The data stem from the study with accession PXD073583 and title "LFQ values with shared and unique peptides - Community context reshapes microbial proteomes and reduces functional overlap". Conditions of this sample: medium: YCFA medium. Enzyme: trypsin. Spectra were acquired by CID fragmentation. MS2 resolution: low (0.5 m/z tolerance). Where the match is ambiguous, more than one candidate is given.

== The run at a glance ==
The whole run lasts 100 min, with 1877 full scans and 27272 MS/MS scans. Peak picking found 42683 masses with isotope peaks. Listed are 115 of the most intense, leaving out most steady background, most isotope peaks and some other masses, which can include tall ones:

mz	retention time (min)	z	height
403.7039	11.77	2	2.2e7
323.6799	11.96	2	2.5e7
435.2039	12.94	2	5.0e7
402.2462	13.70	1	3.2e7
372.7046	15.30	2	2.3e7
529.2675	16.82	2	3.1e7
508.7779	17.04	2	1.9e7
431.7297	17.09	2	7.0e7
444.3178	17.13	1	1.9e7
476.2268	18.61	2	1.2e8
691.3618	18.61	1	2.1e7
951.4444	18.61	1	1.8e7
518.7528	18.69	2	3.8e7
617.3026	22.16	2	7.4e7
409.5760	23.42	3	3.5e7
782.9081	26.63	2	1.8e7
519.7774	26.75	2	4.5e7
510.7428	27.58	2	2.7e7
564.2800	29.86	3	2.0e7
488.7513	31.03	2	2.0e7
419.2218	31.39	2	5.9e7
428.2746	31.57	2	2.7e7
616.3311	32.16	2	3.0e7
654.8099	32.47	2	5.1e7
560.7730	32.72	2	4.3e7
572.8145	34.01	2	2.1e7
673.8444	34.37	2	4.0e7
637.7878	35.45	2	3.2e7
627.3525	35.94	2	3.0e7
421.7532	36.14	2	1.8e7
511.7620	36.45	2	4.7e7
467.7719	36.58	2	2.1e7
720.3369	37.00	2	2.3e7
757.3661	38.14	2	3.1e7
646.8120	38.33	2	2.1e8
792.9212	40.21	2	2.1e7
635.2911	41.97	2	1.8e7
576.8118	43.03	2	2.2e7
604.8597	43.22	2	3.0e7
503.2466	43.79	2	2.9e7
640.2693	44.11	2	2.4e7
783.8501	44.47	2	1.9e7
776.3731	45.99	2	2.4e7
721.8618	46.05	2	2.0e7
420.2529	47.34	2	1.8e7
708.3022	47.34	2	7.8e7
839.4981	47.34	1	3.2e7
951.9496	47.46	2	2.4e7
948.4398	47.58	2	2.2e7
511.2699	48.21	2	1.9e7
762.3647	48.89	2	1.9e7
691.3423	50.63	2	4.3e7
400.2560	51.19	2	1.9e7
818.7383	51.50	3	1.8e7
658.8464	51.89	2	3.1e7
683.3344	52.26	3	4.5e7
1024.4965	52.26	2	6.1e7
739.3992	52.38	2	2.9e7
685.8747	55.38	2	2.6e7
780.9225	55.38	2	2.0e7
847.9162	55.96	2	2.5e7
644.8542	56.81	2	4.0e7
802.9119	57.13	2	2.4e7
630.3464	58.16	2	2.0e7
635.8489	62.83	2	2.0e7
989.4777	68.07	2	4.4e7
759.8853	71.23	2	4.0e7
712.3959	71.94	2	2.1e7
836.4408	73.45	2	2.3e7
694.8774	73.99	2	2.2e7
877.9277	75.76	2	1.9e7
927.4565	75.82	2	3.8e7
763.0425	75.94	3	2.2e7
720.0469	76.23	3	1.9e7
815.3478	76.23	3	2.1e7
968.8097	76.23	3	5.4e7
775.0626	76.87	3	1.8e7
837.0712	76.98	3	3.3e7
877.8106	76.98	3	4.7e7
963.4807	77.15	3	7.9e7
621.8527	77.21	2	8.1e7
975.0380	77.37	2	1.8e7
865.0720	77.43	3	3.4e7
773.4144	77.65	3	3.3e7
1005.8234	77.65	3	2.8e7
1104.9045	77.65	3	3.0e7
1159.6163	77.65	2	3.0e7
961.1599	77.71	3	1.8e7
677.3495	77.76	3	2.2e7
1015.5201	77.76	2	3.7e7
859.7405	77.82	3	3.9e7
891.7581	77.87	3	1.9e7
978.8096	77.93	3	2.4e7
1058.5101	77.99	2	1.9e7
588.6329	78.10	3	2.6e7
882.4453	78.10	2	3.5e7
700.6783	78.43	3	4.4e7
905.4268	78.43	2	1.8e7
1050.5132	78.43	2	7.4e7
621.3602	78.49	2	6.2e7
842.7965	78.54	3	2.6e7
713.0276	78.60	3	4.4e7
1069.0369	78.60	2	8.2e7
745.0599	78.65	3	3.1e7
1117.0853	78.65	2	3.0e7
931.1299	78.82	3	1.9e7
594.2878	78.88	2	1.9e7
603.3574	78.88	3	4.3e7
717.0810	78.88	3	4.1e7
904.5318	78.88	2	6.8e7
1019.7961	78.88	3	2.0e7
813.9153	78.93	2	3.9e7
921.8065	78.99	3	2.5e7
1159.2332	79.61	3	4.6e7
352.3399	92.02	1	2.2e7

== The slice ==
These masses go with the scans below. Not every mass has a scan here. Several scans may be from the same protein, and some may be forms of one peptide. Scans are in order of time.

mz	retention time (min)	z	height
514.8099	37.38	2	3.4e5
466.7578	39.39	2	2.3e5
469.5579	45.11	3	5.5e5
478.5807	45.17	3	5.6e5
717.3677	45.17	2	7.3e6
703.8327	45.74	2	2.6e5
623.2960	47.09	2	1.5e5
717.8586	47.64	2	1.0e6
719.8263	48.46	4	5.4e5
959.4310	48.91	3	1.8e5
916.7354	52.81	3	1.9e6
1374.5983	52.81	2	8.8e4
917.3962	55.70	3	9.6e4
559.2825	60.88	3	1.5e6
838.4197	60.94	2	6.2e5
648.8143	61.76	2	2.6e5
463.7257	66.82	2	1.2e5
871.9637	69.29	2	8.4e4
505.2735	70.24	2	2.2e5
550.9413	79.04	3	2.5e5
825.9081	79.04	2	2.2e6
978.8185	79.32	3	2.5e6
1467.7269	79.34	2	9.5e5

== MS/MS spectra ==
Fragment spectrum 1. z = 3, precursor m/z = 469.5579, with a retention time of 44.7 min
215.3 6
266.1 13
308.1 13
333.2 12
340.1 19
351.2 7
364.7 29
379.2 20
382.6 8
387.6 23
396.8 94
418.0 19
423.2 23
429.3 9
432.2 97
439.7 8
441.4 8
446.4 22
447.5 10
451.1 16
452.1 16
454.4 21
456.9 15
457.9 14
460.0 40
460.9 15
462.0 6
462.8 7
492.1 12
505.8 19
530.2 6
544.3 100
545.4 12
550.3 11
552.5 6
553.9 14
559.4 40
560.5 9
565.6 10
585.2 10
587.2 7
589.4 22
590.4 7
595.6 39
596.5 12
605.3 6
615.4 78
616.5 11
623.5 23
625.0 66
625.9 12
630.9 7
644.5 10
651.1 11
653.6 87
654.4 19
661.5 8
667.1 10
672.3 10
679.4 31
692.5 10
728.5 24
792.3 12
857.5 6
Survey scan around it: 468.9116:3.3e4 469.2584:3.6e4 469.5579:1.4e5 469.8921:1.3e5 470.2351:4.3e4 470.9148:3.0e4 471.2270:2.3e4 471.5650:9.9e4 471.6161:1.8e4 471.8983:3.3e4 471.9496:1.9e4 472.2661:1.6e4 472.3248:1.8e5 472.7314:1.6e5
Peak annotations: 396.8 is b(7)++ | 423.2 is b(8)-H2O++ | 429.3 is y(7)++ | 432.2 is b(8)++ | 505.8 is b(9)++ | 544.3 is y(4) | 545.4 is y(4) 13C | 550.3 is b(5) | 587.2 is b(10)++ | 615.4 is y(5) | 616.5 is y(5) 13C | 679.4 is b(6) | 728.5 is y(6) | 792.3 is b(7) | 857.5 is y(7)
Candidates: {"EHDPAELAFYSK": "confident"}

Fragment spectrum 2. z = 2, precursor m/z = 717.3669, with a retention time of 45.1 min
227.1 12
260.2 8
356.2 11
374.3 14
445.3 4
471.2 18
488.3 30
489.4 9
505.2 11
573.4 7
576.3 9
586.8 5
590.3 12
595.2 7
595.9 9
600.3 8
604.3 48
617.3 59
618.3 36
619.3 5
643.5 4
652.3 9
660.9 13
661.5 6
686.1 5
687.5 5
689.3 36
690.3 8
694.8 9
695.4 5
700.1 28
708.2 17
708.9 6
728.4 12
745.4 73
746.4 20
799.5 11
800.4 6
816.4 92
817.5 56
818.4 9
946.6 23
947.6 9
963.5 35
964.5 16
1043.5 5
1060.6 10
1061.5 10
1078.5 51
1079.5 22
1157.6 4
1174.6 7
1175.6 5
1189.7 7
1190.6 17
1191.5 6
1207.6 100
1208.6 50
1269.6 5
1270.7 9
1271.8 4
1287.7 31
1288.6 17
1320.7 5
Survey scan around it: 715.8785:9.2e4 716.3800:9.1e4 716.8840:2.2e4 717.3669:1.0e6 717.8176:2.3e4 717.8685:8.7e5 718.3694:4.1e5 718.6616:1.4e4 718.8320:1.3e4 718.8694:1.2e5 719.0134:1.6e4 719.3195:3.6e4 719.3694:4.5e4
Peak annotations: 227.1 is b(2) | 260.2 is y(2) | 356.2 is b(3) | 374.3 is y(3) | 471.2 is b(4) | 488.3 is y(4) | 489.4 is y(4) 13C | 590.3 is a(5) | 600.3 is b(5)-H2O or y(5)-NH3 | 604.3 is y(10)++ | 617.3 is y(5) | 660.9 is y(11)++ | 689.3 is b(6) | 690.3 is b(6) 13C | 708.2 is precursor-H2O++ | 728.4 is y(6)-NH3 | 745.4 is y(6) | 746.4 is y(6) 13C | 799.5 is b(7)-H2O or y(7)-NH3 | 816.4 is y(7) | 946.6 is b(8) | 947.6 is b(8) 13C | 963.5 is y(8) | 964.5 is y(8) 13C | 1043.5 is b(9)-NH3 | 1060.6 is b(9) or y(9)-H2O | 1078.5 is y(9) | 1079.5 is y(9) 13C | 1157.6 is b(10)-NH3 | 1174.6 is b(10) | 1175.6 is b(10) 13C | 1207.6 is y(10) | 1208.6 is y(10) 13C | 1269.6 is b(11)-H2O | 1287.7 is b(11) | 1288.6 is b(11) 13C | 1320.7 is y(11)
Candidates: {"IIEDFAQENNIK": "confident"}

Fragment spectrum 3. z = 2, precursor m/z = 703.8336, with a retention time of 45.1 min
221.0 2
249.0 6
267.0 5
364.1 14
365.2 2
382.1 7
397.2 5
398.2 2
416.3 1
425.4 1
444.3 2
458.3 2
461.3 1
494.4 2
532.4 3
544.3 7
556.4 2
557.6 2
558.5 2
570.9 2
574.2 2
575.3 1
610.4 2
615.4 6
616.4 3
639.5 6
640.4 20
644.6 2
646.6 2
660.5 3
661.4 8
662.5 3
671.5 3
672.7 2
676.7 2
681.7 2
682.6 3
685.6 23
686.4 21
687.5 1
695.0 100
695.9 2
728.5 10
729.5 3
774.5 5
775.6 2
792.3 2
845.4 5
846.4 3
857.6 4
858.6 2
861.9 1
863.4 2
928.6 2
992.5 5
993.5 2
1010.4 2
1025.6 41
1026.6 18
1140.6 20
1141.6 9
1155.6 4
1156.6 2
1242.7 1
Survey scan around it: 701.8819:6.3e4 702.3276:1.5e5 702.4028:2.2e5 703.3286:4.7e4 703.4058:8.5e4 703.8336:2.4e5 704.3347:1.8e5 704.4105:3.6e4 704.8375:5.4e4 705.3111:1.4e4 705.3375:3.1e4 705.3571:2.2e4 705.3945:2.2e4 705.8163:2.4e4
Same neutral mass as scan 1, at another charge and at about the same time. Recurring here: that scan's y(4), y(5), y(6) and y(7).
Peak annotations: 249.0 is b(2)-H2O | 267.0 is b(2) | 364.1 is b(3)-H2O | 365.2 is b(3)-H2O 13C | 382.1 is b(3) | 397.2 is y(3) | 398.2 is y(3) 13C | 532.4 is b(5)-H2O | 544.3 is y(4) | 570.9 is y(10)++ | 615.4 is y(5) | 616.4 is y(5) 13C | 639.5 is y(11)++ | 661.4 is b(6)-H2O | 662.5 is b(6)-H2O 13C | 695.0 is precursor-H2O++ | 728.5 is y(6) | 729.5 is y(6) 13C | 774.5 is b(7)-H2O | 775.6 is b(7)-H2O 13C | 845.4 is b(8)-H2O | 846.4 is b(8)-H2O 13C | 857.6 is y(7) | 858.6 is y(7) 13C | 863.4 is b(8) | 928.6 is y(8) | 992.5 is b(9)-H2O | 993.5 is b(9)-H2O 13C | 1025.6 is y(9) | 1026.6 is y(9) 13C | 1140.6 is y(10) | 1141.6 is y(10) 13C | 1155.6 is b(10)-H2O | 1156.6 is b(10)-H2O 13C | 1242.7 is b(11)-H2O
Candidates: {"EHDPAELAFYSK": "confident"}

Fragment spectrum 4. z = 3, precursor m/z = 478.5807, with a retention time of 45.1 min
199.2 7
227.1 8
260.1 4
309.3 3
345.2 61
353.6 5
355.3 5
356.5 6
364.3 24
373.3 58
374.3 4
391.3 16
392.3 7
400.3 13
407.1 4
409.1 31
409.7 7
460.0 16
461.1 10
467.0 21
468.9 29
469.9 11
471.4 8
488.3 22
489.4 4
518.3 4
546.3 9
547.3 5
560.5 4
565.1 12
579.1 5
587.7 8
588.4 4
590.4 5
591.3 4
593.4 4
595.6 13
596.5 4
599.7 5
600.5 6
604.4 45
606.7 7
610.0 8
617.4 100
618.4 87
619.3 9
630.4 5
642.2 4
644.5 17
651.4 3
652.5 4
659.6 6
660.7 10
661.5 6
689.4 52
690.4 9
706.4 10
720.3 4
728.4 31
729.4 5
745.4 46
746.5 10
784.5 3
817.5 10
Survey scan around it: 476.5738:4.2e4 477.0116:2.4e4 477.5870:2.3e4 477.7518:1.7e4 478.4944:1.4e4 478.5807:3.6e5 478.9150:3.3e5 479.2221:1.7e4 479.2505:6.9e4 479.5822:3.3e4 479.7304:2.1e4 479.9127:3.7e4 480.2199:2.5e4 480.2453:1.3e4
Same neutral mass as scan 2, at another charge and at about the same time. Recurring here: scan 2's b(2), b(6), y(4), y(5), y(6), y(10)++ and y(11)++.
Peak annotations: 199.2 is a(2) | 227.1 is b(2) | 345.2 is b(6)++ | 364.3 is y(6)-H2O++ | 373.3 is y(6)++ | 409.1 is y(7)++ or b(7)++ | 488.3 is y(4) | 489.4 is y(4) 13C | 604.4 is y(10)++ | 617.4 is y(5) | 644.5 is b(11)++ | 660.7 is y(11)++ | 689.4 is b(6) | 690.4 is b(6) 13C | 745.4 is y(6) | 746.5 is y(6) 13C | 817.5 is b(7)
Candidates: {"IIEDFAQENNIK": "confident"}

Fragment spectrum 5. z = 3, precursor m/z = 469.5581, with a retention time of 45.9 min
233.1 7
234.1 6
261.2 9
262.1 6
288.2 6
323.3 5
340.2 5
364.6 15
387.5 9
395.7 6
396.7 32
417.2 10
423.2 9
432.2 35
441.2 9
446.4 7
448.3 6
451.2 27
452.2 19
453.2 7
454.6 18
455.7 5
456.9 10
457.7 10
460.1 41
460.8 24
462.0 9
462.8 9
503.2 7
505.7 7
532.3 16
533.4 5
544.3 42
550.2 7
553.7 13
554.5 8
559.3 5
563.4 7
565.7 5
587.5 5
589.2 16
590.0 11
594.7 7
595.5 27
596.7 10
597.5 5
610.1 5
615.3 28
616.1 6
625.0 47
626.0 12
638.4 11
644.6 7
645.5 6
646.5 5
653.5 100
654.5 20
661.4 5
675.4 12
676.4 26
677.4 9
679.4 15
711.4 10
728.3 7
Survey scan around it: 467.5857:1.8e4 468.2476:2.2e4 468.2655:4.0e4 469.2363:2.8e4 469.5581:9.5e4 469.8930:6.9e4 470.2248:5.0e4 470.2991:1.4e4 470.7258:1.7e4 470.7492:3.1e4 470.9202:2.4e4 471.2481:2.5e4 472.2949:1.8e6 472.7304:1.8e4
Same neutral mass as scan 3, in a different charge state. Shared peaks include that scan's y(4), y(5) and y(6).
Peak annotations: 340.2 is b(6)++ | 364.6 is y(6)++ | 396.7 is b(7)++ | 432.2 is b(8)++ | 505.7 is b(9)++ | 544.3 is y(4) | 550.2 is b(5) | 587.5 is b(10)++ | 615.3 is y(5) | 616.1 is y(5) 13C | 679.4 is b(6) | 728.3 is y(6)
Candidates: {"EHDPAELAFYSK": "confident"}

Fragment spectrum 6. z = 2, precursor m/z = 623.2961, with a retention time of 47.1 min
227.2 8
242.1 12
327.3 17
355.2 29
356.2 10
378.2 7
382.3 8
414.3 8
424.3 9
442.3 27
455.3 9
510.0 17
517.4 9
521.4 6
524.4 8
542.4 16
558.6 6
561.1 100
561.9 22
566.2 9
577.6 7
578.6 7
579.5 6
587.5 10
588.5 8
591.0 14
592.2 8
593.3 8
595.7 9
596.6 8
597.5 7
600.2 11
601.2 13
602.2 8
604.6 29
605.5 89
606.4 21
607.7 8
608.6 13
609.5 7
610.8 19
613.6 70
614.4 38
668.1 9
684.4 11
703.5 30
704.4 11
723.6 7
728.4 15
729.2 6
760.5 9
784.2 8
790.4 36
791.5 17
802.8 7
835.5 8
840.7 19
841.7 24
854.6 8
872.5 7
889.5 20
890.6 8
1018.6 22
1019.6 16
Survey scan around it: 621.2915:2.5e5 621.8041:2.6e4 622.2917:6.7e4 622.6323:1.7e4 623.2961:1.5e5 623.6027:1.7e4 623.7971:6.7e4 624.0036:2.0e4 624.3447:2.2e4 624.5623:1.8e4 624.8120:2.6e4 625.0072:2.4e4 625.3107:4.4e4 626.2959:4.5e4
Peak annotations: no assignments
Candidates: not identified

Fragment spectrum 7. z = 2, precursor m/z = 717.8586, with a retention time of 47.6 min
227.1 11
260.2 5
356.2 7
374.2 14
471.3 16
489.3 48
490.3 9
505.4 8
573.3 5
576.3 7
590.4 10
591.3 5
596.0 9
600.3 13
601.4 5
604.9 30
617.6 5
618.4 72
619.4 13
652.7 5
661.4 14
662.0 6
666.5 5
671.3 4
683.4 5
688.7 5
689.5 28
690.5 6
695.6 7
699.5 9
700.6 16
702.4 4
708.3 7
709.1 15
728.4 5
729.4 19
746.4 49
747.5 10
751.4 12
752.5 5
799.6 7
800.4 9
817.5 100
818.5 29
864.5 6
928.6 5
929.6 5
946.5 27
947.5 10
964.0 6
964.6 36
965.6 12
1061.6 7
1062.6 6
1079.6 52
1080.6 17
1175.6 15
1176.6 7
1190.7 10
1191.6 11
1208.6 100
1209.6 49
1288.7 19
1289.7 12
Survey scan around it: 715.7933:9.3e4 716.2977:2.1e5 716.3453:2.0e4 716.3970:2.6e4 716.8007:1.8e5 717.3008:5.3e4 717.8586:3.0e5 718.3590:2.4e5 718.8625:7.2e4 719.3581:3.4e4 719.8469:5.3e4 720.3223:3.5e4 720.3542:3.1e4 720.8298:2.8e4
Against scan 2, this peptide measures about 0.98 Da heavier. The peaks in common include scan 2's b(4), b(6), b(8) and y(2).
Peak annotations: 260.2 is y(2) | 471.3 is b(4) | 489.3 is y(4) | 490.3 is y(4) 13C | 590.4 is a(5) | 596.0 is y(10)-H2O++ | 600.3 is b(5)-H2O or y(5)-H2O | 604.9 is y(10)++ | 618.4 is y(5) or b(5) | 661.4 is y(11)++ or a(6) | 671.3 is b(6)-H2O | 689.5 is b(6) | 690.5 is b(6) 13C | 709.1 is precursor-H2O++ | 728.4 is y(6)-H2O | 729.4 is y(6)-NH3 | 746.4 is y(6) | 747.5 is y(6) 13C | 800.4 is b(7)-NH3 or y(7)-NH3 | 817.5 is y(7) | 818.5 is y(7) 13C | 928.6 is b(8)-H2O | 929.6 is b(8)-NH3 | 946.5 is b(8) | 964.6 is y(8) | 965.6 is y(8) 13C | 1079.6 is y(9) | 1080.6 is y(9) 13C | 1175.6 is b(10) | 1176.6 is b(10) 13C | 1190.7 is y(10)-H2O | 1191.6 is y(10)-NH3 | 1208.6 is y(10) | 1209.6 is y(10) 13C | 1288.7 is b(11) | 1289.7 is b(11) 13C
Candidates: {"IIEDFAQEN[Deamidated]NIK": "leaning", "IIEDFAQENN[Deamidated]IK": "doubtful", "IIEDFAQ[Deamidated]ENNIK": "doubtful"}
These differ only in where the modification sits.

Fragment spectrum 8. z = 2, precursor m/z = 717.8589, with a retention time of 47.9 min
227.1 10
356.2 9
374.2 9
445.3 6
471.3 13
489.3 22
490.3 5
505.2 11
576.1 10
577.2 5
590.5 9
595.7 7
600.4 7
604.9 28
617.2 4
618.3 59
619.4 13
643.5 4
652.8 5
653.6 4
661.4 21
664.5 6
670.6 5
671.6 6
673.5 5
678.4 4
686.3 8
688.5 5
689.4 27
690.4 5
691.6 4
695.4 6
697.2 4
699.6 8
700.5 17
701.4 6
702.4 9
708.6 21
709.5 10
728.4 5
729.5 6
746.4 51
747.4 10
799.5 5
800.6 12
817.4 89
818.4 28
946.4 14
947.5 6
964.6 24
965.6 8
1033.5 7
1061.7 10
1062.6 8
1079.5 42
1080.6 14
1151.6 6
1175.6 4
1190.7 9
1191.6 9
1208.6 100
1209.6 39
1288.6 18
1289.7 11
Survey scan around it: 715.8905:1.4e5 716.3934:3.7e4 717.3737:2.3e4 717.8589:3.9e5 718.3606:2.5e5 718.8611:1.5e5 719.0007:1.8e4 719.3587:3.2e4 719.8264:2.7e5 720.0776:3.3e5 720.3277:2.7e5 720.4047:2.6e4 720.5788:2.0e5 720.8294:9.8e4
Against scan 4, this peptide measures about 0.98 Da heavier. Shared peaks include that scan's b(2), b(6) and y(10)++.
Peak annotations: 227.1 is b(2) | 356.2 is b(3) | 374.2 is y(3) | 471.3 is b(4) | 489.3 is y(4) | 490.3 is y(4) 13C | 590.5 is a(5) | 604.9 is y(10)++ | 618.3 is y(5) or b(5) | 661.4 is y(11)++ or a(6) | 689.4 is b(6) | 690.4 is b(6) 13C | 728.4 is y(6)-H2O | 729.5 is y(6)-NH3 | 746.4 is y(6) | 747.4 is y(6) 13C | 817.4 is y(7) | 818.4 is y(7) 13C | 964.6 is y(8) | 965.6 is y(8) 13C | 1033.5 is a(9) | 1079.5 is y(9) | 1080.6 is y(9) 13C | 1175.6 is b(10) | 1208.6 is y(10) | 1209.6 is y(10) 13C | 1288.6 is b(11) | 1289.7 is b(11) 13C
Candidates: {"IIEDFAQEN[Deamidated]NIK": "leaning", "IIEDFAQ[Deamidated]ENNIK": "doubtful", "IIEDFAQENN[Deamidated]IK": "doubtful"}
These differ only in where the modification sits.

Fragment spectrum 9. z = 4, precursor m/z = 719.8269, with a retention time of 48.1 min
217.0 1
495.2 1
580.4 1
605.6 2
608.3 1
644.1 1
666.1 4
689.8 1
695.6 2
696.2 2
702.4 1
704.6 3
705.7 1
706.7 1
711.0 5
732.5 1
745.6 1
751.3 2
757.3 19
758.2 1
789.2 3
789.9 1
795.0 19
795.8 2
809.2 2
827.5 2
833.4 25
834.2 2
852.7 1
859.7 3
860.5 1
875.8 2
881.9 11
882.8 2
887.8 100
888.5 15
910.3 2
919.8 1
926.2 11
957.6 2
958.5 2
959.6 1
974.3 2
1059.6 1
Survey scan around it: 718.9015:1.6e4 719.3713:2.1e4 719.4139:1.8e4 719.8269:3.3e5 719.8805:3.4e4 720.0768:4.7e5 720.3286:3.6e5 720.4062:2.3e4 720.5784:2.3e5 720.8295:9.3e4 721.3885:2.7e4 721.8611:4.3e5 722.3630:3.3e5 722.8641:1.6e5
Peak annotations: 695.6 is y(17)+++ | 757.3 is y(19)+++ | 795.0 is y(20)+++ | 833.4 is y(21)+++ | 859.7 is y(14)++ | 887.8 is y(22)+++ | 926.2 is y(23)+++
Candidates: {"TDYDLGQHQTTSNQDLTYFDEEKK": "confident"}

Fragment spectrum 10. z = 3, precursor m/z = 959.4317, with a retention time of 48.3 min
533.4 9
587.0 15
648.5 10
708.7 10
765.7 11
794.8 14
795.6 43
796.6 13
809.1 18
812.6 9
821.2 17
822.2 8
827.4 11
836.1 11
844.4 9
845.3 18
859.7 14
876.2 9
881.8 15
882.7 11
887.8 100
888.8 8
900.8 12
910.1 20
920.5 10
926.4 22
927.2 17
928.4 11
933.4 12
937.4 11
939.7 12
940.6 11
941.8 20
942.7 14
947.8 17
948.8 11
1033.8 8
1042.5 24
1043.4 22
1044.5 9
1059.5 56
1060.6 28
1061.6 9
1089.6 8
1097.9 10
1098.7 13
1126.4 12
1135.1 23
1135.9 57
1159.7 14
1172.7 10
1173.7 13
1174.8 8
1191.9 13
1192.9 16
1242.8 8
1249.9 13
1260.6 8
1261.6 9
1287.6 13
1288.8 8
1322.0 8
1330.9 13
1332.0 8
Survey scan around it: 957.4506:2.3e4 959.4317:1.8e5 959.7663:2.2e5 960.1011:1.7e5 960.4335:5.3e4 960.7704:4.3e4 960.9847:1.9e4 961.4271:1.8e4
Peak annotations: 533.4 is y(4) | 648.5 is y(5) | 708.7 is y(11)++ | 765.7 is y(12)++ | 795.6 is y(6) or b(14)++ | 809.1 is y(13)++ | 859.7 is y(14)++ | 887.8 is y(22)+++ | 1059.5 is y(8) | 1060.6 is y(8) 13C | 1159.7 is b(10) | 1172.7 is y(9) or b(20)++ | 1191.9 is y(20)++ | 1242.8 is b(11)-H2O | 1260.6 is b(11) | 1287.6 is y(10) | 1288.8 is y(10) 13C | 1322.0 is y(22)-H2O++ | 1330.9 is y(22)++
Candidates: {"TDYDLGQHQTTSNQDLTYFDEEKK": "confident"}

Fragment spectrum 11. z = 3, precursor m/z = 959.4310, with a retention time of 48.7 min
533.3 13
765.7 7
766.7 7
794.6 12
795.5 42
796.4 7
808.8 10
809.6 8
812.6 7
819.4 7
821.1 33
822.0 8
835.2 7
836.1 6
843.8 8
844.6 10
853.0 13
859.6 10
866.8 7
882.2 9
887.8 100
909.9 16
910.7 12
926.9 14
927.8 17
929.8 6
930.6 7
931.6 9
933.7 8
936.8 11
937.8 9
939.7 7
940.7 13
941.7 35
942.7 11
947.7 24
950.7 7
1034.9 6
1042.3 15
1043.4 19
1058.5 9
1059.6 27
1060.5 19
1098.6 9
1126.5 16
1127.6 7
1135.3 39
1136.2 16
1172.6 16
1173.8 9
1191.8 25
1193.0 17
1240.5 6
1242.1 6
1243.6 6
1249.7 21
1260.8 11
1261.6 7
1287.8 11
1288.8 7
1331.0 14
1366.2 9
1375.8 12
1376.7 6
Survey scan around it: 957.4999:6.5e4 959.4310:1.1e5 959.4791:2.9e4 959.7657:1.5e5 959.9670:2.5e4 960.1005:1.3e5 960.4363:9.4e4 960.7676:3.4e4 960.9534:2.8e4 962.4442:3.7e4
Same precursor as scan 10 and at about the same time. The peaks in common include that scan's y(8), y(10), y(12)++, y(13)++, y(14)++, y(20)++, y(22)++ and y(22)+++.
Peak annotations: 533.3 is y(4) | 765.7 is y(12)++ | 795.5 is y(6) or b(14)++ | 808.8 is y(13)++ | 853.0 is b(15)++ | 859.6 is y(14)++ | 887.8 is y(22)+++ | 930.6 is b(8) | 1058.5 is b(9) | 1059.6 is y(8) | 1060.5 is y(8) 13C | 1135.3 is y(19)++ | 1172.6 is y(9) or b(20)++ | 1191.8 is y(20)++ | 1243.6 is b(11)-NH3 | 1287.8 is y(10) | 1288.8 is y(10) 13C | 1331.0 is y(22)++
Candidates: {"TDYDLGQHQTTSNQDLTYFDEEKK": "confident"}

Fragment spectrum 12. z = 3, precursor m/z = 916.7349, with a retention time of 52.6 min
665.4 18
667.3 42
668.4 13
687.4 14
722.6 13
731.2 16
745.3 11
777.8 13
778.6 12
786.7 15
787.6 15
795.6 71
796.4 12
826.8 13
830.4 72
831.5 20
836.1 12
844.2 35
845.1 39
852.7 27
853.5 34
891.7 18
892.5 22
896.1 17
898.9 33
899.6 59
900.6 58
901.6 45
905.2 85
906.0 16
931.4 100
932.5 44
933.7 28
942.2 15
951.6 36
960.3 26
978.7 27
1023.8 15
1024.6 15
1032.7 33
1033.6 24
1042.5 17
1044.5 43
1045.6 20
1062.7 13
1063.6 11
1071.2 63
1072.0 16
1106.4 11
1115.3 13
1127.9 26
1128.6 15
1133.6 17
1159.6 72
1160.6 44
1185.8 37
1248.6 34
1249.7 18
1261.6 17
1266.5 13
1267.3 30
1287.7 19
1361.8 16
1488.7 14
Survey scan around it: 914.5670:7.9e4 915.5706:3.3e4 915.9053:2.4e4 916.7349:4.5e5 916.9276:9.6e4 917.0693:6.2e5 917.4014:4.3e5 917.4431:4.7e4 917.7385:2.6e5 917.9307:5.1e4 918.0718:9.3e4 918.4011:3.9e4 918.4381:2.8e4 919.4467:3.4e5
Compared with scan 11, this peptide measures about 128.09 Da lighter. Moved by the same mass, divided by the ion's charge: that scan's y(8) to 931.4 (y(7) here), y(19)++ to 1071.2 (y(18)++ here), y(20)++ to 1127.9 (y(19)++ here), y(22)+++ to 845.1 (y(21)+++ here).
Peak annotations: 665.4 is b(12)-H2O++ or b(6) | 667.3 is y(5) | 668.4 is y(5) 13C | 745.3 is y(12)++ | 795.6 is y(13)++ or b(14)++ | 830.4 is y(6) | 831.5 is y(6) 13C | 845.1 is y(21)+++ | 931.4 is y(7) | 932.5 is y(7) 13C | 960.3 is b(17)++ | 978.7 is y(16)++ | 1042.5 is y(17)++ | 1044.5 is y(8) | 1045.6 is y(8) 13C | 1071.2 is y(18)++ | 1115.3 is b(19)++ | 1127.9 is y(19)++ | 1159.6 is y(9) or b(10) | 1266.5 is y(21)++ | 1287.7 is y(10) | 1488.7 is y(12)
Candidates: {"TDYDLGQHQTTSNQDLTYFDEEK": "confident"}

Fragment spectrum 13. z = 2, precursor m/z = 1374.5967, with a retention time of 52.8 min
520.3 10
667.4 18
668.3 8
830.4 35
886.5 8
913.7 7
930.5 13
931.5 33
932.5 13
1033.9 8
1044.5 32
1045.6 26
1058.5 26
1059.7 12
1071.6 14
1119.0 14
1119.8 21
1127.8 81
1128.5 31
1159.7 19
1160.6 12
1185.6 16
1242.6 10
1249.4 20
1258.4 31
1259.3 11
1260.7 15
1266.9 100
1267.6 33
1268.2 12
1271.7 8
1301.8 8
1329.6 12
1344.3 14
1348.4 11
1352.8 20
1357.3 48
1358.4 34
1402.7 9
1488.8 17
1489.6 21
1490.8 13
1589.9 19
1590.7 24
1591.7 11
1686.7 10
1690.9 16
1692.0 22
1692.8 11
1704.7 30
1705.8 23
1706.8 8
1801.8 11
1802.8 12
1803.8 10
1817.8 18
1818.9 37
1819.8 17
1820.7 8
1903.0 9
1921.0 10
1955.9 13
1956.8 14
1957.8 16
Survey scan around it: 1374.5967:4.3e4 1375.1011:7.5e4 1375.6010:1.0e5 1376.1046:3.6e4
Same neutral mass as scan 12, at another charge and at about the same time. Recurring here: scan 12's y(5), y(6), y(7), y(8), y(12), y(19)++ and y(21)++.
Peak annotations: 520.3 is y(4) | 667.4 is y(5) | 668.3 is y(5) 13C | 830.4 is y(6) | 930.5 is b(8) | 931.5 is y(7) | 932.5 is y(7) 13C | 1044.5 is y(8) | 1045.6 is y(8) 13C | 1058.5 is b(9) | 1059.7 is b(9) 13C | 1127.8 is y(19)++ | 1159.7 is y(9) or b(10) | 1242.6 is b(11)-H2O | 1260.7 is b(11) | 1266.9 is y(21)++ | 1301.8 is b(22)++ | 1329.6 is b(12)-H2O | 1488.8 is y(12) | 1589.9 is y(13) or b(14) | 1686.7 is b(15)-H2O | 1690.9 is y(14) | 1704.7 is b(15) | 1705.8 is b(15) 13C | 1801.8 is y(15)-NH3 | 1802.8 is y(15)-NH3 13C | 1817.8 is b(16) | 1818.9 is y(15) | 1819.8 is y(15) 13C | 1955.9 is y(16) | 1956.8 is y(16) 13C
Candidates: {"TDYDLGQHQTTSNQDLTYFDEEK": "confident"}

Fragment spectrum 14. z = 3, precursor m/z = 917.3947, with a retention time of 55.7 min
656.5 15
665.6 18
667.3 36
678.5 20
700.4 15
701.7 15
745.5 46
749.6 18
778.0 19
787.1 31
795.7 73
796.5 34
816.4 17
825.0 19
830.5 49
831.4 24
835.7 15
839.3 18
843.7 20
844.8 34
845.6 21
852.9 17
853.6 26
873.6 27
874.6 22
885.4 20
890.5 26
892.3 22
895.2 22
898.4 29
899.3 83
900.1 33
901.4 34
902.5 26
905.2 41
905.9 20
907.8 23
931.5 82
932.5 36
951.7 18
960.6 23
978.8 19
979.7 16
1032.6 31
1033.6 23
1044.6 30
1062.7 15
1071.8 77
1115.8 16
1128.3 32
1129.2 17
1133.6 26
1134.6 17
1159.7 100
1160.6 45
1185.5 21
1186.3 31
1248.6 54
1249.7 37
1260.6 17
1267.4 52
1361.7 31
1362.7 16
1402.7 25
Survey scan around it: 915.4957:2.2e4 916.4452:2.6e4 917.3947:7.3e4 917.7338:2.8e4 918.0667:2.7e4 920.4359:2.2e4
Peak annotations: 667.3 is y(5) | 745.5 is y(12)++ | 787.1 is b(14)-H2O++ or y(13)-H2O++ | 795.7 is y(13)++ or b(14)++ | 830.5 is y(6) | 831.4 is y(6) 13C | 853.6 is b(15)++ | 931.5 is y(7) | 932.5 is y(7) 13C | 960.6 is b(17)++ | 1044.6 is y(8) | 1071.8 is y(18)++ | 1115.8 is b(19)++ | 1128.3 is y(19)++ | 1159.7 is y(9) | 1160.6 is y(9) 13C | 1260.6 is b(11) | 1267.4 is y(21)++ | 1402.7 is y(11)
Candidates: {"TDYDLGQHQTTSN[Deamidated]QDLTYFDEEK selected as M+1": "leaning", "TDYDLGQHQTTSNQ[Deamidated]DLTYFDEEK selected as M+1": "doubtful"}

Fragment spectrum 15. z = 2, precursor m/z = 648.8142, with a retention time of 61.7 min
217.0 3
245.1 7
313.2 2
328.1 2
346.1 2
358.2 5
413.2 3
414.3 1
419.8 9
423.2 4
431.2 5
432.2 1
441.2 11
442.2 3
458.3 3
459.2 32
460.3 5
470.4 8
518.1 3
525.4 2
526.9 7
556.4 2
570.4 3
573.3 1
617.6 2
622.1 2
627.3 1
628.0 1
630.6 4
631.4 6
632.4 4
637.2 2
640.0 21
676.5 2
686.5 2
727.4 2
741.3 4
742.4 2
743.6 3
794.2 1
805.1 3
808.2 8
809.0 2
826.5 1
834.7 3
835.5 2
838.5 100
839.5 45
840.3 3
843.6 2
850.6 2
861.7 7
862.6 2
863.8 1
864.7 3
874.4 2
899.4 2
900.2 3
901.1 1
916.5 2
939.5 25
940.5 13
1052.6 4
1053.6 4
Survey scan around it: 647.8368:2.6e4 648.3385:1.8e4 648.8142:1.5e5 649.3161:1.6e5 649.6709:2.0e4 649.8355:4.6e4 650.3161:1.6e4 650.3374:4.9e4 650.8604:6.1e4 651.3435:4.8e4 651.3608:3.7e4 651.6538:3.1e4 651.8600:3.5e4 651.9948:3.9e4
Peak annotations: 217.0 is a(2) | 245.1 is b(2) | 358.2 is b(3) | 419.8 is y(7)++ | 423.2 is y(3) | 431.2 is a(4) | 441.2 is b(4)-H2O | 459.2 is b(4) | 460.3 is b(4) 13C | 470.4 is y(8)++ | 526.9 is y(9)++ | 570.4 is y(4) | 640.0 is precursor-H2O++ | 741.3 is y(6) | 742.4 is y(6) 13C | 838.5 is y(7) | 839.5 is y(7) 13C | 874.4 is b(8) | 939.5 is y(8) | 940.5 is y(8) 13C | 1052.6 is y(9)
Candidates: {"N[Deamidated]EITPGNFTFR": "confident"}

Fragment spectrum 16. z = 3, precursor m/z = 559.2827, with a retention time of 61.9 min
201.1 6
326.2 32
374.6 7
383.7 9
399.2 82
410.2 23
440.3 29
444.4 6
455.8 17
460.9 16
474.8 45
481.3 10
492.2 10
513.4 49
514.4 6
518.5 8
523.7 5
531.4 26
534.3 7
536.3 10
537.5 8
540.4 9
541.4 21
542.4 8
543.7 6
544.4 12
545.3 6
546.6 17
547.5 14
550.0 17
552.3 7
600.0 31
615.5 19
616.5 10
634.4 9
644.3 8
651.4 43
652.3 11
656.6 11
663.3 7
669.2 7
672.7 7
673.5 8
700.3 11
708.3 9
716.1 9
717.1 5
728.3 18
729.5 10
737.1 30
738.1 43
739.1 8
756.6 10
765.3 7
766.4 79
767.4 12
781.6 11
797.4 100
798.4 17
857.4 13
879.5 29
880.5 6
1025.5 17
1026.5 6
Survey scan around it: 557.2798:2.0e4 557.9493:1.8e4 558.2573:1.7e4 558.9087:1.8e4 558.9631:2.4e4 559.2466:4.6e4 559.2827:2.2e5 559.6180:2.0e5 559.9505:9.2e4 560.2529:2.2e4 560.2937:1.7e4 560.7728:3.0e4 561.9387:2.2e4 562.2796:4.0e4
Compared with scan 3, the neutral mass is about 269.17 Da heavier. Recurring here: scan 3's y(4), y(5), y(6), y(7) and y(9). Moved by the same mass: scan 3's b(2) to 536.3 (b(4) here), b(3) to 651.4 (b(5) here).
Peak annotations: 326.2 is b(5)++ | 374.6 is b(6)++ | 399.2 is b(3) | 410.2 is b(7)++ | 474.8 is b(8)++ | 513.4 is y(9)++ | 531.4 is b(9)++ | 536.3 is b(4) | 544.4 is y(4) | 615.5 is y(5) | 616.5 is y(5) 13C | 634.4 is b(5)-NH3 | 651.4 is b(5) | 652.3 is b(5) 13C | 728.3 is y(6) | 729.5 is y(6) 13C | 756.6 is b(13)-H2O++ | 765.3 is b(13)++ | 857.4 is y(7) | 1025.5 is y(9) | 1026.5 is y(9) 13C
Candidates: {"LREHDPAELAFYSK": "fairly confident"}

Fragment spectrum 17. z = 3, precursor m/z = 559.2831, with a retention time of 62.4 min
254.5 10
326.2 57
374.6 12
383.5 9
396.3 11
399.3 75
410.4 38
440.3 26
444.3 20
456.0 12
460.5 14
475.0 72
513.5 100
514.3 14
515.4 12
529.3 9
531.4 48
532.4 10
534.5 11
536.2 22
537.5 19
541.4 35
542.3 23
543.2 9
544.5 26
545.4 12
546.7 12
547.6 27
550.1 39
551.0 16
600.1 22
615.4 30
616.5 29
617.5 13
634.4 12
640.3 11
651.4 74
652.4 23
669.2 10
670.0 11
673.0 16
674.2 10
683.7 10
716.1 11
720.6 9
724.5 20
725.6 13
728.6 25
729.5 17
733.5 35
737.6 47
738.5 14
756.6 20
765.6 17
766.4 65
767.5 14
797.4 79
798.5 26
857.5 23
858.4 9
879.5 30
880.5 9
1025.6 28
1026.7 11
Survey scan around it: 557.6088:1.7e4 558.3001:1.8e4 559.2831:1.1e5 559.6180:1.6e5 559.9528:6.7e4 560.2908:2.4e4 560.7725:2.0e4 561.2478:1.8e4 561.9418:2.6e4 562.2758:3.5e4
Same precursor as scan 16 and at about the same time. Shared peaks include scan 16's b(9)++, b(13)++, y(4), y(5), y(6), y(7), y(9) and y(9)++.
Peak annotations: 326.2 is b(5)++ | 399.3 is b(3) | 410.4 is b(7)++ | 475.0 is b(8)++ | 513.5 is y(9)++ | 531.4 is b(9)++ | 544.5 is y(4) | 545.4 is y(4) 13C | 615.4 is y(5) | 651.4 is b(5) | 652.4 is b(5) 13C | 728.6 is y(6) | 756.6 is b(13)-H2O++ | 765.6 is b(13)++ | 857.5 is y(7) | 858.4 is y(7) 13C | 1025.6 is y(9) | 1026.7 is y(9) 13C
Candidates: {"LREHDPAELAFYSK": "fairly confident"}

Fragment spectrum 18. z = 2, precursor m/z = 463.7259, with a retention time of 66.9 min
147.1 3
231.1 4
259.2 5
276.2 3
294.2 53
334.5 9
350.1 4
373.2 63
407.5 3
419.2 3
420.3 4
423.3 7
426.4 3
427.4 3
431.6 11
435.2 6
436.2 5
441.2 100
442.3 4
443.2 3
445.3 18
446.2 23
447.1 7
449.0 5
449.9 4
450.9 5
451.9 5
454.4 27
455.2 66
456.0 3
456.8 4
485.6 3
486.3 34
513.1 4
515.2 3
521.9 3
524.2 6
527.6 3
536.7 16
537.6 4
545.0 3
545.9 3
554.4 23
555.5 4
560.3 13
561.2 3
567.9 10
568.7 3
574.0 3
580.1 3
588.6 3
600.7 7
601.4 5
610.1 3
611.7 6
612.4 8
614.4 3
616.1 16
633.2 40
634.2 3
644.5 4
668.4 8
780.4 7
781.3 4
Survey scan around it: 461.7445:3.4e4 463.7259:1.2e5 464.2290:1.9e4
Peak annotations: 147.1 is y(1) | 231.1 is a(2) | 259.2 is b(2) | 276.2 is y(2)-H2O | 294.2 is y(2) | 373.2 is b(3) | 441.2 is y(3) | 442.3 is y(3) 13C | 455.2 is precursor-H2O++ | 486.3 is b(4) | 554.4 is y(4) | 555.5 is y(4) 13C | 633.2 is b(5) | 634.2 is b(5) 13C | 668.4 is y(5) | 780.4 is b(6) | 781.3 is b(6) 13C
Candidates: {"[Gln->pyro-Glu]-QFNLM[Oxidation]FK": "fairly confident"}

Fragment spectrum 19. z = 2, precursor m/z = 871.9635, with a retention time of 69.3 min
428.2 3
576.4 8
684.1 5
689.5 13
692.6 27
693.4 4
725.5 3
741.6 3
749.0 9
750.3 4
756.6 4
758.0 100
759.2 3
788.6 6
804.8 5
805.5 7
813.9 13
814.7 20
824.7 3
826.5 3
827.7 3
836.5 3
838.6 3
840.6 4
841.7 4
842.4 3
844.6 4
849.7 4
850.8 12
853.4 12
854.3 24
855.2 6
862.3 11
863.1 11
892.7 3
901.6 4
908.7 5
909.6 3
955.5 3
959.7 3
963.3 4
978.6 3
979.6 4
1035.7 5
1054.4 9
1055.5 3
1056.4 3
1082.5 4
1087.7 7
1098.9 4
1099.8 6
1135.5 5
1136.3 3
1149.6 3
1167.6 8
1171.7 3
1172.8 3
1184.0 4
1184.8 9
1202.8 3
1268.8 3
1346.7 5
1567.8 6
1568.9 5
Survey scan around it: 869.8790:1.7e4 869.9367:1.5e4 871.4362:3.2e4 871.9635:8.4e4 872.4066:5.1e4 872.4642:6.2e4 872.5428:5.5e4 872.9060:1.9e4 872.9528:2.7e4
Peak annotations: 576.4 is y(5) | 689.5 is y(6) | 749.0 is y(15)-H2O++ | 758.0 is y(15)++ | 788.6 is y(7) | 814.7 is y(16)++ | 842.4 is b(9) | 901.6 is y(8) | 955.5 is b(10) | 1054.4 is b(11) | 1055.5 is b(11) 13C | 1087.7 is y(10) | 1149.6 is b(12)-H2O | 1167.6 is b(12) | 1184.8 is y(11)-H2O | 1202.8 is y(11) | 1268.8 is b(13) | 1346.7 is y(13)
Candidates: {"DLPAGSDGELVITNLTK": "confident"}

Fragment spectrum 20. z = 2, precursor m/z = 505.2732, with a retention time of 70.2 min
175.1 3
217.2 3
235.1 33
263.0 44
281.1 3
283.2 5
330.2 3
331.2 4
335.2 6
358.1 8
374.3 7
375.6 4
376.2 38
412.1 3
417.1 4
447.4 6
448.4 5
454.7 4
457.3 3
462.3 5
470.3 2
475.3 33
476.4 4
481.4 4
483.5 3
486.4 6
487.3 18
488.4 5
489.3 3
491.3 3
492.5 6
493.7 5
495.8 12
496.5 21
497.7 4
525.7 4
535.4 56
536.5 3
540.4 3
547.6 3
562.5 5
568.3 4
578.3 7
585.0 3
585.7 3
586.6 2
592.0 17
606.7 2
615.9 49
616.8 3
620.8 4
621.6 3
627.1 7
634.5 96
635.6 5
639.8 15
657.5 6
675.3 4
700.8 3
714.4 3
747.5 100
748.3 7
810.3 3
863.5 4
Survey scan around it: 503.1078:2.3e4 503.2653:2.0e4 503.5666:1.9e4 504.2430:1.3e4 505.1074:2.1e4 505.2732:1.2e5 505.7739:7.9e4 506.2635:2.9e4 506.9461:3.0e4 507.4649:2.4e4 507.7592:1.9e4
Peak annotations: 235.1 is a(2) | 263.0 is b(2) | 335.2 is y(3) | 358.1 is b(3)-H2O | 376.2 is b(3) | 457.3 is b(4)-H2O | 475.3 is b(4) | 476.4 is b(4) 13C | 496.5 is precursor-H2O++ | 535.4 is y(5) | 536.5 is y(5) 13C | 634.5 is y(6) | 635.6 is y(6) 13C | 657.5 is b(6)-H2O | 675.3 is b(6) | 714.4 is b(7)-H2O | 747.5 is y(7) | 863.5 is b(8)
Candidates: {"DFLVSLGMK": "confident"}

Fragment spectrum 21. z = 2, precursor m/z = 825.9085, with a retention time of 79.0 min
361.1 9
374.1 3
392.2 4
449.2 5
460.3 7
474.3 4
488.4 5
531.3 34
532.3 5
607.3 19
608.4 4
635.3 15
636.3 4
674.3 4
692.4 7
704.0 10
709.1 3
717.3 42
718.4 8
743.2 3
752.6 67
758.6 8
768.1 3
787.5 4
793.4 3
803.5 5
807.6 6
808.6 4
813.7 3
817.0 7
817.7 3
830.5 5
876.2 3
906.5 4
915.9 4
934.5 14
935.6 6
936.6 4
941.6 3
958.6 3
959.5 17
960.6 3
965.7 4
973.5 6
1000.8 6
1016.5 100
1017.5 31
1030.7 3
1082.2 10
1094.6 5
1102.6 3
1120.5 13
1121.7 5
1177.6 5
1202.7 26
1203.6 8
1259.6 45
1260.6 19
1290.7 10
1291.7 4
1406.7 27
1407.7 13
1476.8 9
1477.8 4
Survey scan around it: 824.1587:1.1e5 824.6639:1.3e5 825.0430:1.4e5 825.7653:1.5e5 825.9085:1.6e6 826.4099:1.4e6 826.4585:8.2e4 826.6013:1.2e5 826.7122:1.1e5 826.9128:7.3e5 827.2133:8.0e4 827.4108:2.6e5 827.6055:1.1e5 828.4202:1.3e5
Peak annotations: 361.1 is y(3) | 374.1 is b(3)-H2O | 392.2 is b(3) | 449.2 is b(4) | 474.3 is y(4) | 531.3 is y(5) | 532.3 is y(5) 13C | 607.3 is a(5) | 635.3 is b(5) | 636.3 is b(5) 13C | 674.3 is b(6)-H2O | 692.4 is b(6) | 704.0 is y(12)++ | 717.3 is y(6) | 718.4 is y(6) 13C | 752.6 is y(13)++ | 793.4 is a(7) | 803.5 is b(7)-H2O | 817.0 is precursor-H2O++ | 830.5 is y(7) | 906.5 is a(8) | 934.5 is b(8) | 935.6 is b(8) 13C | 941.6 is y(8)-H2O | 959.5 is y(8) | 960.6 is y(8) 13C | 1016.5 is y(9) | 1017.5 is y(9) 13C | 1102.6 is b(9)-H2O | 1120.5 is b(9) | 1121.7 is b(9) 13C | 1177.6 is b(10) | 1202.7 is y(10) | 1203.6 is y(10) 13C | 1259.6 is y(11) | 1260.6 is y(11) 13C | 1290.7 is b(11) | 1291.7 is b(11) 13C | 1406.7 is y(12) | 1407.7 is y(12) 13C | 1476.8 is b(13) | 1477.8 is b(13) 13C
Candidates: {"FPFGWGELWGIADR": "confident"}

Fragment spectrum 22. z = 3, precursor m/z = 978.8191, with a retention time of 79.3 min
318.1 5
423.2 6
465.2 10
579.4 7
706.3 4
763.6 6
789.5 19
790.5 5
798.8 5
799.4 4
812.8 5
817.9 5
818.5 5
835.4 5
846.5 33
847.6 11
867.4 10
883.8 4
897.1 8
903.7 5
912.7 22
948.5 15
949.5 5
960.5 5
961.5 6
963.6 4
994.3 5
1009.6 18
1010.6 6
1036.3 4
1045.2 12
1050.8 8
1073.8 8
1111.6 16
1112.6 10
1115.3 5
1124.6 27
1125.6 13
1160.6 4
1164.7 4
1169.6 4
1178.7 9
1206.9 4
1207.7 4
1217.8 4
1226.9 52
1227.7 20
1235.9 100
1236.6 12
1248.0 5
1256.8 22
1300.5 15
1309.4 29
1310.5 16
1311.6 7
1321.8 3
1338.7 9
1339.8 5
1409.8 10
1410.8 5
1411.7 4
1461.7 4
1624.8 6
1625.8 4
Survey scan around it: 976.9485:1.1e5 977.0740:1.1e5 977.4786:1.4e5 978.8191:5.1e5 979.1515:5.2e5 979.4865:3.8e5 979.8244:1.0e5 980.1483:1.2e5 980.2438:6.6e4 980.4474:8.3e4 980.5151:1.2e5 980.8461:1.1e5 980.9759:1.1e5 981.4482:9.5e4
Peak annotations: 318.1 is b(3) | 423.2 is y(3) | 465.2 is b(4) | 579.4 is y(5) | 763.6 is y(13)++ | 789.5 is y(7) | 790.5 is y(7) 13C | 835.4 is b(8) | 846.5 is y(8) | 847.6 is y(8) 13C | 897.1 is b(17)-H2O++ | 912.7 is y(17)++ | 948.5 is b(9) | 949.5 is b(9) 13C | 963.6 is b(18)++ | 994.3 is y(18)++ | 1009.6 is y(9) | 1010.6 is y(9) 13C | 1045.2 is b(19)++ | 1050.8 is y(19)++ | 1073.8 is b(20)++ | 1111.6 is b(10) | 1112.6 is b(10) 13C | 1115.3 is y(20)++ | 1124.6 is y(10) | 1125.6 is y(10) 13C | 1169.6 is b(22)-H2O++ | 1178.7 is b(22)++ | 1226.9 is y(23)-H2O++ | 1235.9 is y(23)++ | 1256.8 is b(24)++ | 1309.4 is y(24)++ | 1338.7 is b(13) | 1339.8 is b(13) 13C | 1409.8 is b(14) | 1410.8 is b(14) 13C | 1624.8 is b(16) | 1625.8 is b(16) 13C
Candidates: {"GFIFPGSEIYGGLANTWDYGPLGVEFK": "confident"}

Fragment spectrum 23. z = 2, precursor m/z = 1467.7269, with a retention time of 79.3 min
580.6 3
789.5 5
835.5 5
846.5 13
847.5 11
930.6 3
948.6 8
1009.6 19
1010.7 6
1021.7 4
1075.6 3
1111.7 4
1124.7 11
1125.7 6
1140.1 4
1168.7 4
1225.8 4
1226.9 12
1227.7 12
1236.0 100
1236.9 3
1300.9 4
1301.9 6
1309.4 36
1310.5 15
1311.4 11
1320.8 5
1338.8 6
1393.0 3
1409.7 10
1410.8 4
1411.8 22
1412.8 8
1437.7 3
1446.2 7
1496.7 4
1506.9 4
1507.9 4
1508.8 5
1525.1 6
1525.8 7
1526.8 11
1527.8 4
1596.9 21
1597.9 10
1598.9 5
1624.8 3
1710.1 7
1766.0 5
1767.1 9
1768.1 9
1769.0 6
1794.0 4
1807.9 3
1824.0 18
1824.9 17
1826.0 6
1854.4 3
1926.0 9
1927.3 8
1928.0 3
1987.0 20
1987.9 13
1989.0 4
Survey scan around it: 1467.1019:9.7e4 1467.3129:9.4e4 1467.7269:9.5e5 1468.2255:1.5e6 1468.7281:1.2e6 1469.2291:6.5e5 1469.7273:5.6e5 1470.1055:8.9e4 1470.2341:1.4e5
The same neutral mass as scan 22, at another charge and at about the same time. The peaks in common include scan 22's b(14), b(16), y(7), y(8), y(9), y(10), y(23)++ and y(24)++.
Peak annotations: 789.5 is y(7) | 835.5 is b(8) | 846.5 is y(8) | 930.6 is b(9)-H2O | 948.6 is b(9) | 1009.6 is y(9) | 1010.7 is y(9) 13C | 1111.7 is b(10) | 1124.7 is y(10) | 1125.7 is y(10) 13C | 1168.7 is b(11) | 1225.8 is b(12) | 1226.9 is y(23)-H2O++ | 1236.0 is y(23)++ | 1309.4 is y(24)++ | 1320.8 is b(13)-H2O | 1338.8 is b(13) | 1409.7 is b(14) | 1410.8 is b(14) 13C | 1411.8 is y(12) | 1412.8 is y(12) 13C | 1506.9 is b(15)-NH3 | 1507.9 is y(13)-H2O | 1508.8 is y(13)-NH3 | 1525.8 is y(13) | 1596.9 is y(14) | 1597.9 is y(14) 13C | 1624.8 is b(16) | 1767.1 is y(16) | 1768.1 is y(16) 13C | 1794.0 is b(17)-NH3 | 1824.0 is y(17) | 1824.9 is y(17) 13C | 1926.0 is b(18) | 1987.0 is y(18) | 1987.9 is y(18) 13C
Candidates: {"GFIFPGSEIYGGLANTWDYGPLGVEFK": "confident"}

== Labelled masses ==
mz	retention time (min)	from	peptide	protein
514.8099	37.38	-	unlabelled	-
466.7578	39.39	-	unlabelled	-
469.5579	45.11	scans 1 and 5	EHDPAELAFYSK	glyQS
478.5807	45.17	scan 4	IIEDFAQENNIK	glyQS
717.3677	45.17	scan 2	IIEDFAQENNIK	glyQS
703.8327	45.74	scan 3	EHDPAELAFYSK	glyQS
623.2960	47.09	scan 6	unlabelled	-
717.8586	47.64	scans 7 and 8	IIEDFAQEN[Deamidated]NIK (site uncertain)	glyQS
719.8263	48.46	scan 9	TDYDLGQHQTTSNQDLTYFDEEKK	glyQS
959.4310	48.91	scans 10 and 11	TDYDLGQHQTTSNQDLTYFDEEKK	glyQS
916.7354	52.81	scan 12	TDYDLGQHQTTSNQDLTYFDEEK	glyQS
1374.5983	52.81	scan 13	TDYDLGQHQTTSNQDLTYFDEEK	glyQS
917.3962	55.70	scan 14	TDYDLGQHQTTSN[Deamidated]QDLTYFDEEK selected as M+1 (uncertain)	glyQS
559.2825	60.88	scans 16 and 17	LREHDPAELAFYSK	glyQS
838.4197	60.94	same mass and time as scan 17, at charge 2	LREHDPAELAFYSK	glyQS
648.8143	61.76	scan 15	N[Deamidated]EITPGNFTFR	glyQS
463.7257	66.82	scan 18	[Gln->pyro-Glu]-QFNLM[Oxidation]FK	glyQS
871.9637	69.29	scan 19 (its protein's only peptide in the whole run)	DLPAGSDGELVITNLTK	Phenylacetate-coenzyme A ligase (A0A1M5ZK10) (rests on one peptide)
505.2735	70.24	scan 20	DFLVSLGMK	glyQS
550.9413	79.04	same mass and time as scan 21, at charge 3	FPFGWGELWGIADR	glyQS
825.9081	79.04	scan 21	FPFGWGELWGIADR	glyQS
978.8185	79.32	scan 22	GFIFPGSEIYGGLANTWDYGPLGVEFK	glyQS
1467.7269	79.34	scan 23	GFIFPGSEIYGGLANTWDYGPLGVEFK	glyQS

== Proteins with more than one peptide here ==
- Scans 1, 2, 3, 4, 5, 7, 8, 9, 10, 11, 12, 13, 14, 15, 16, 17, 18, 20, 21, 22 and 23: 10 peptides of Glycine--tRNA ligase (glyQS, A0A1M5ZIQ0, Butyrivibrio fibrisolvens). These scans cover residues 19-45, 105-116, 153-159, 210-220, 251-259, 265-278 and 287-324 of its 472 residues.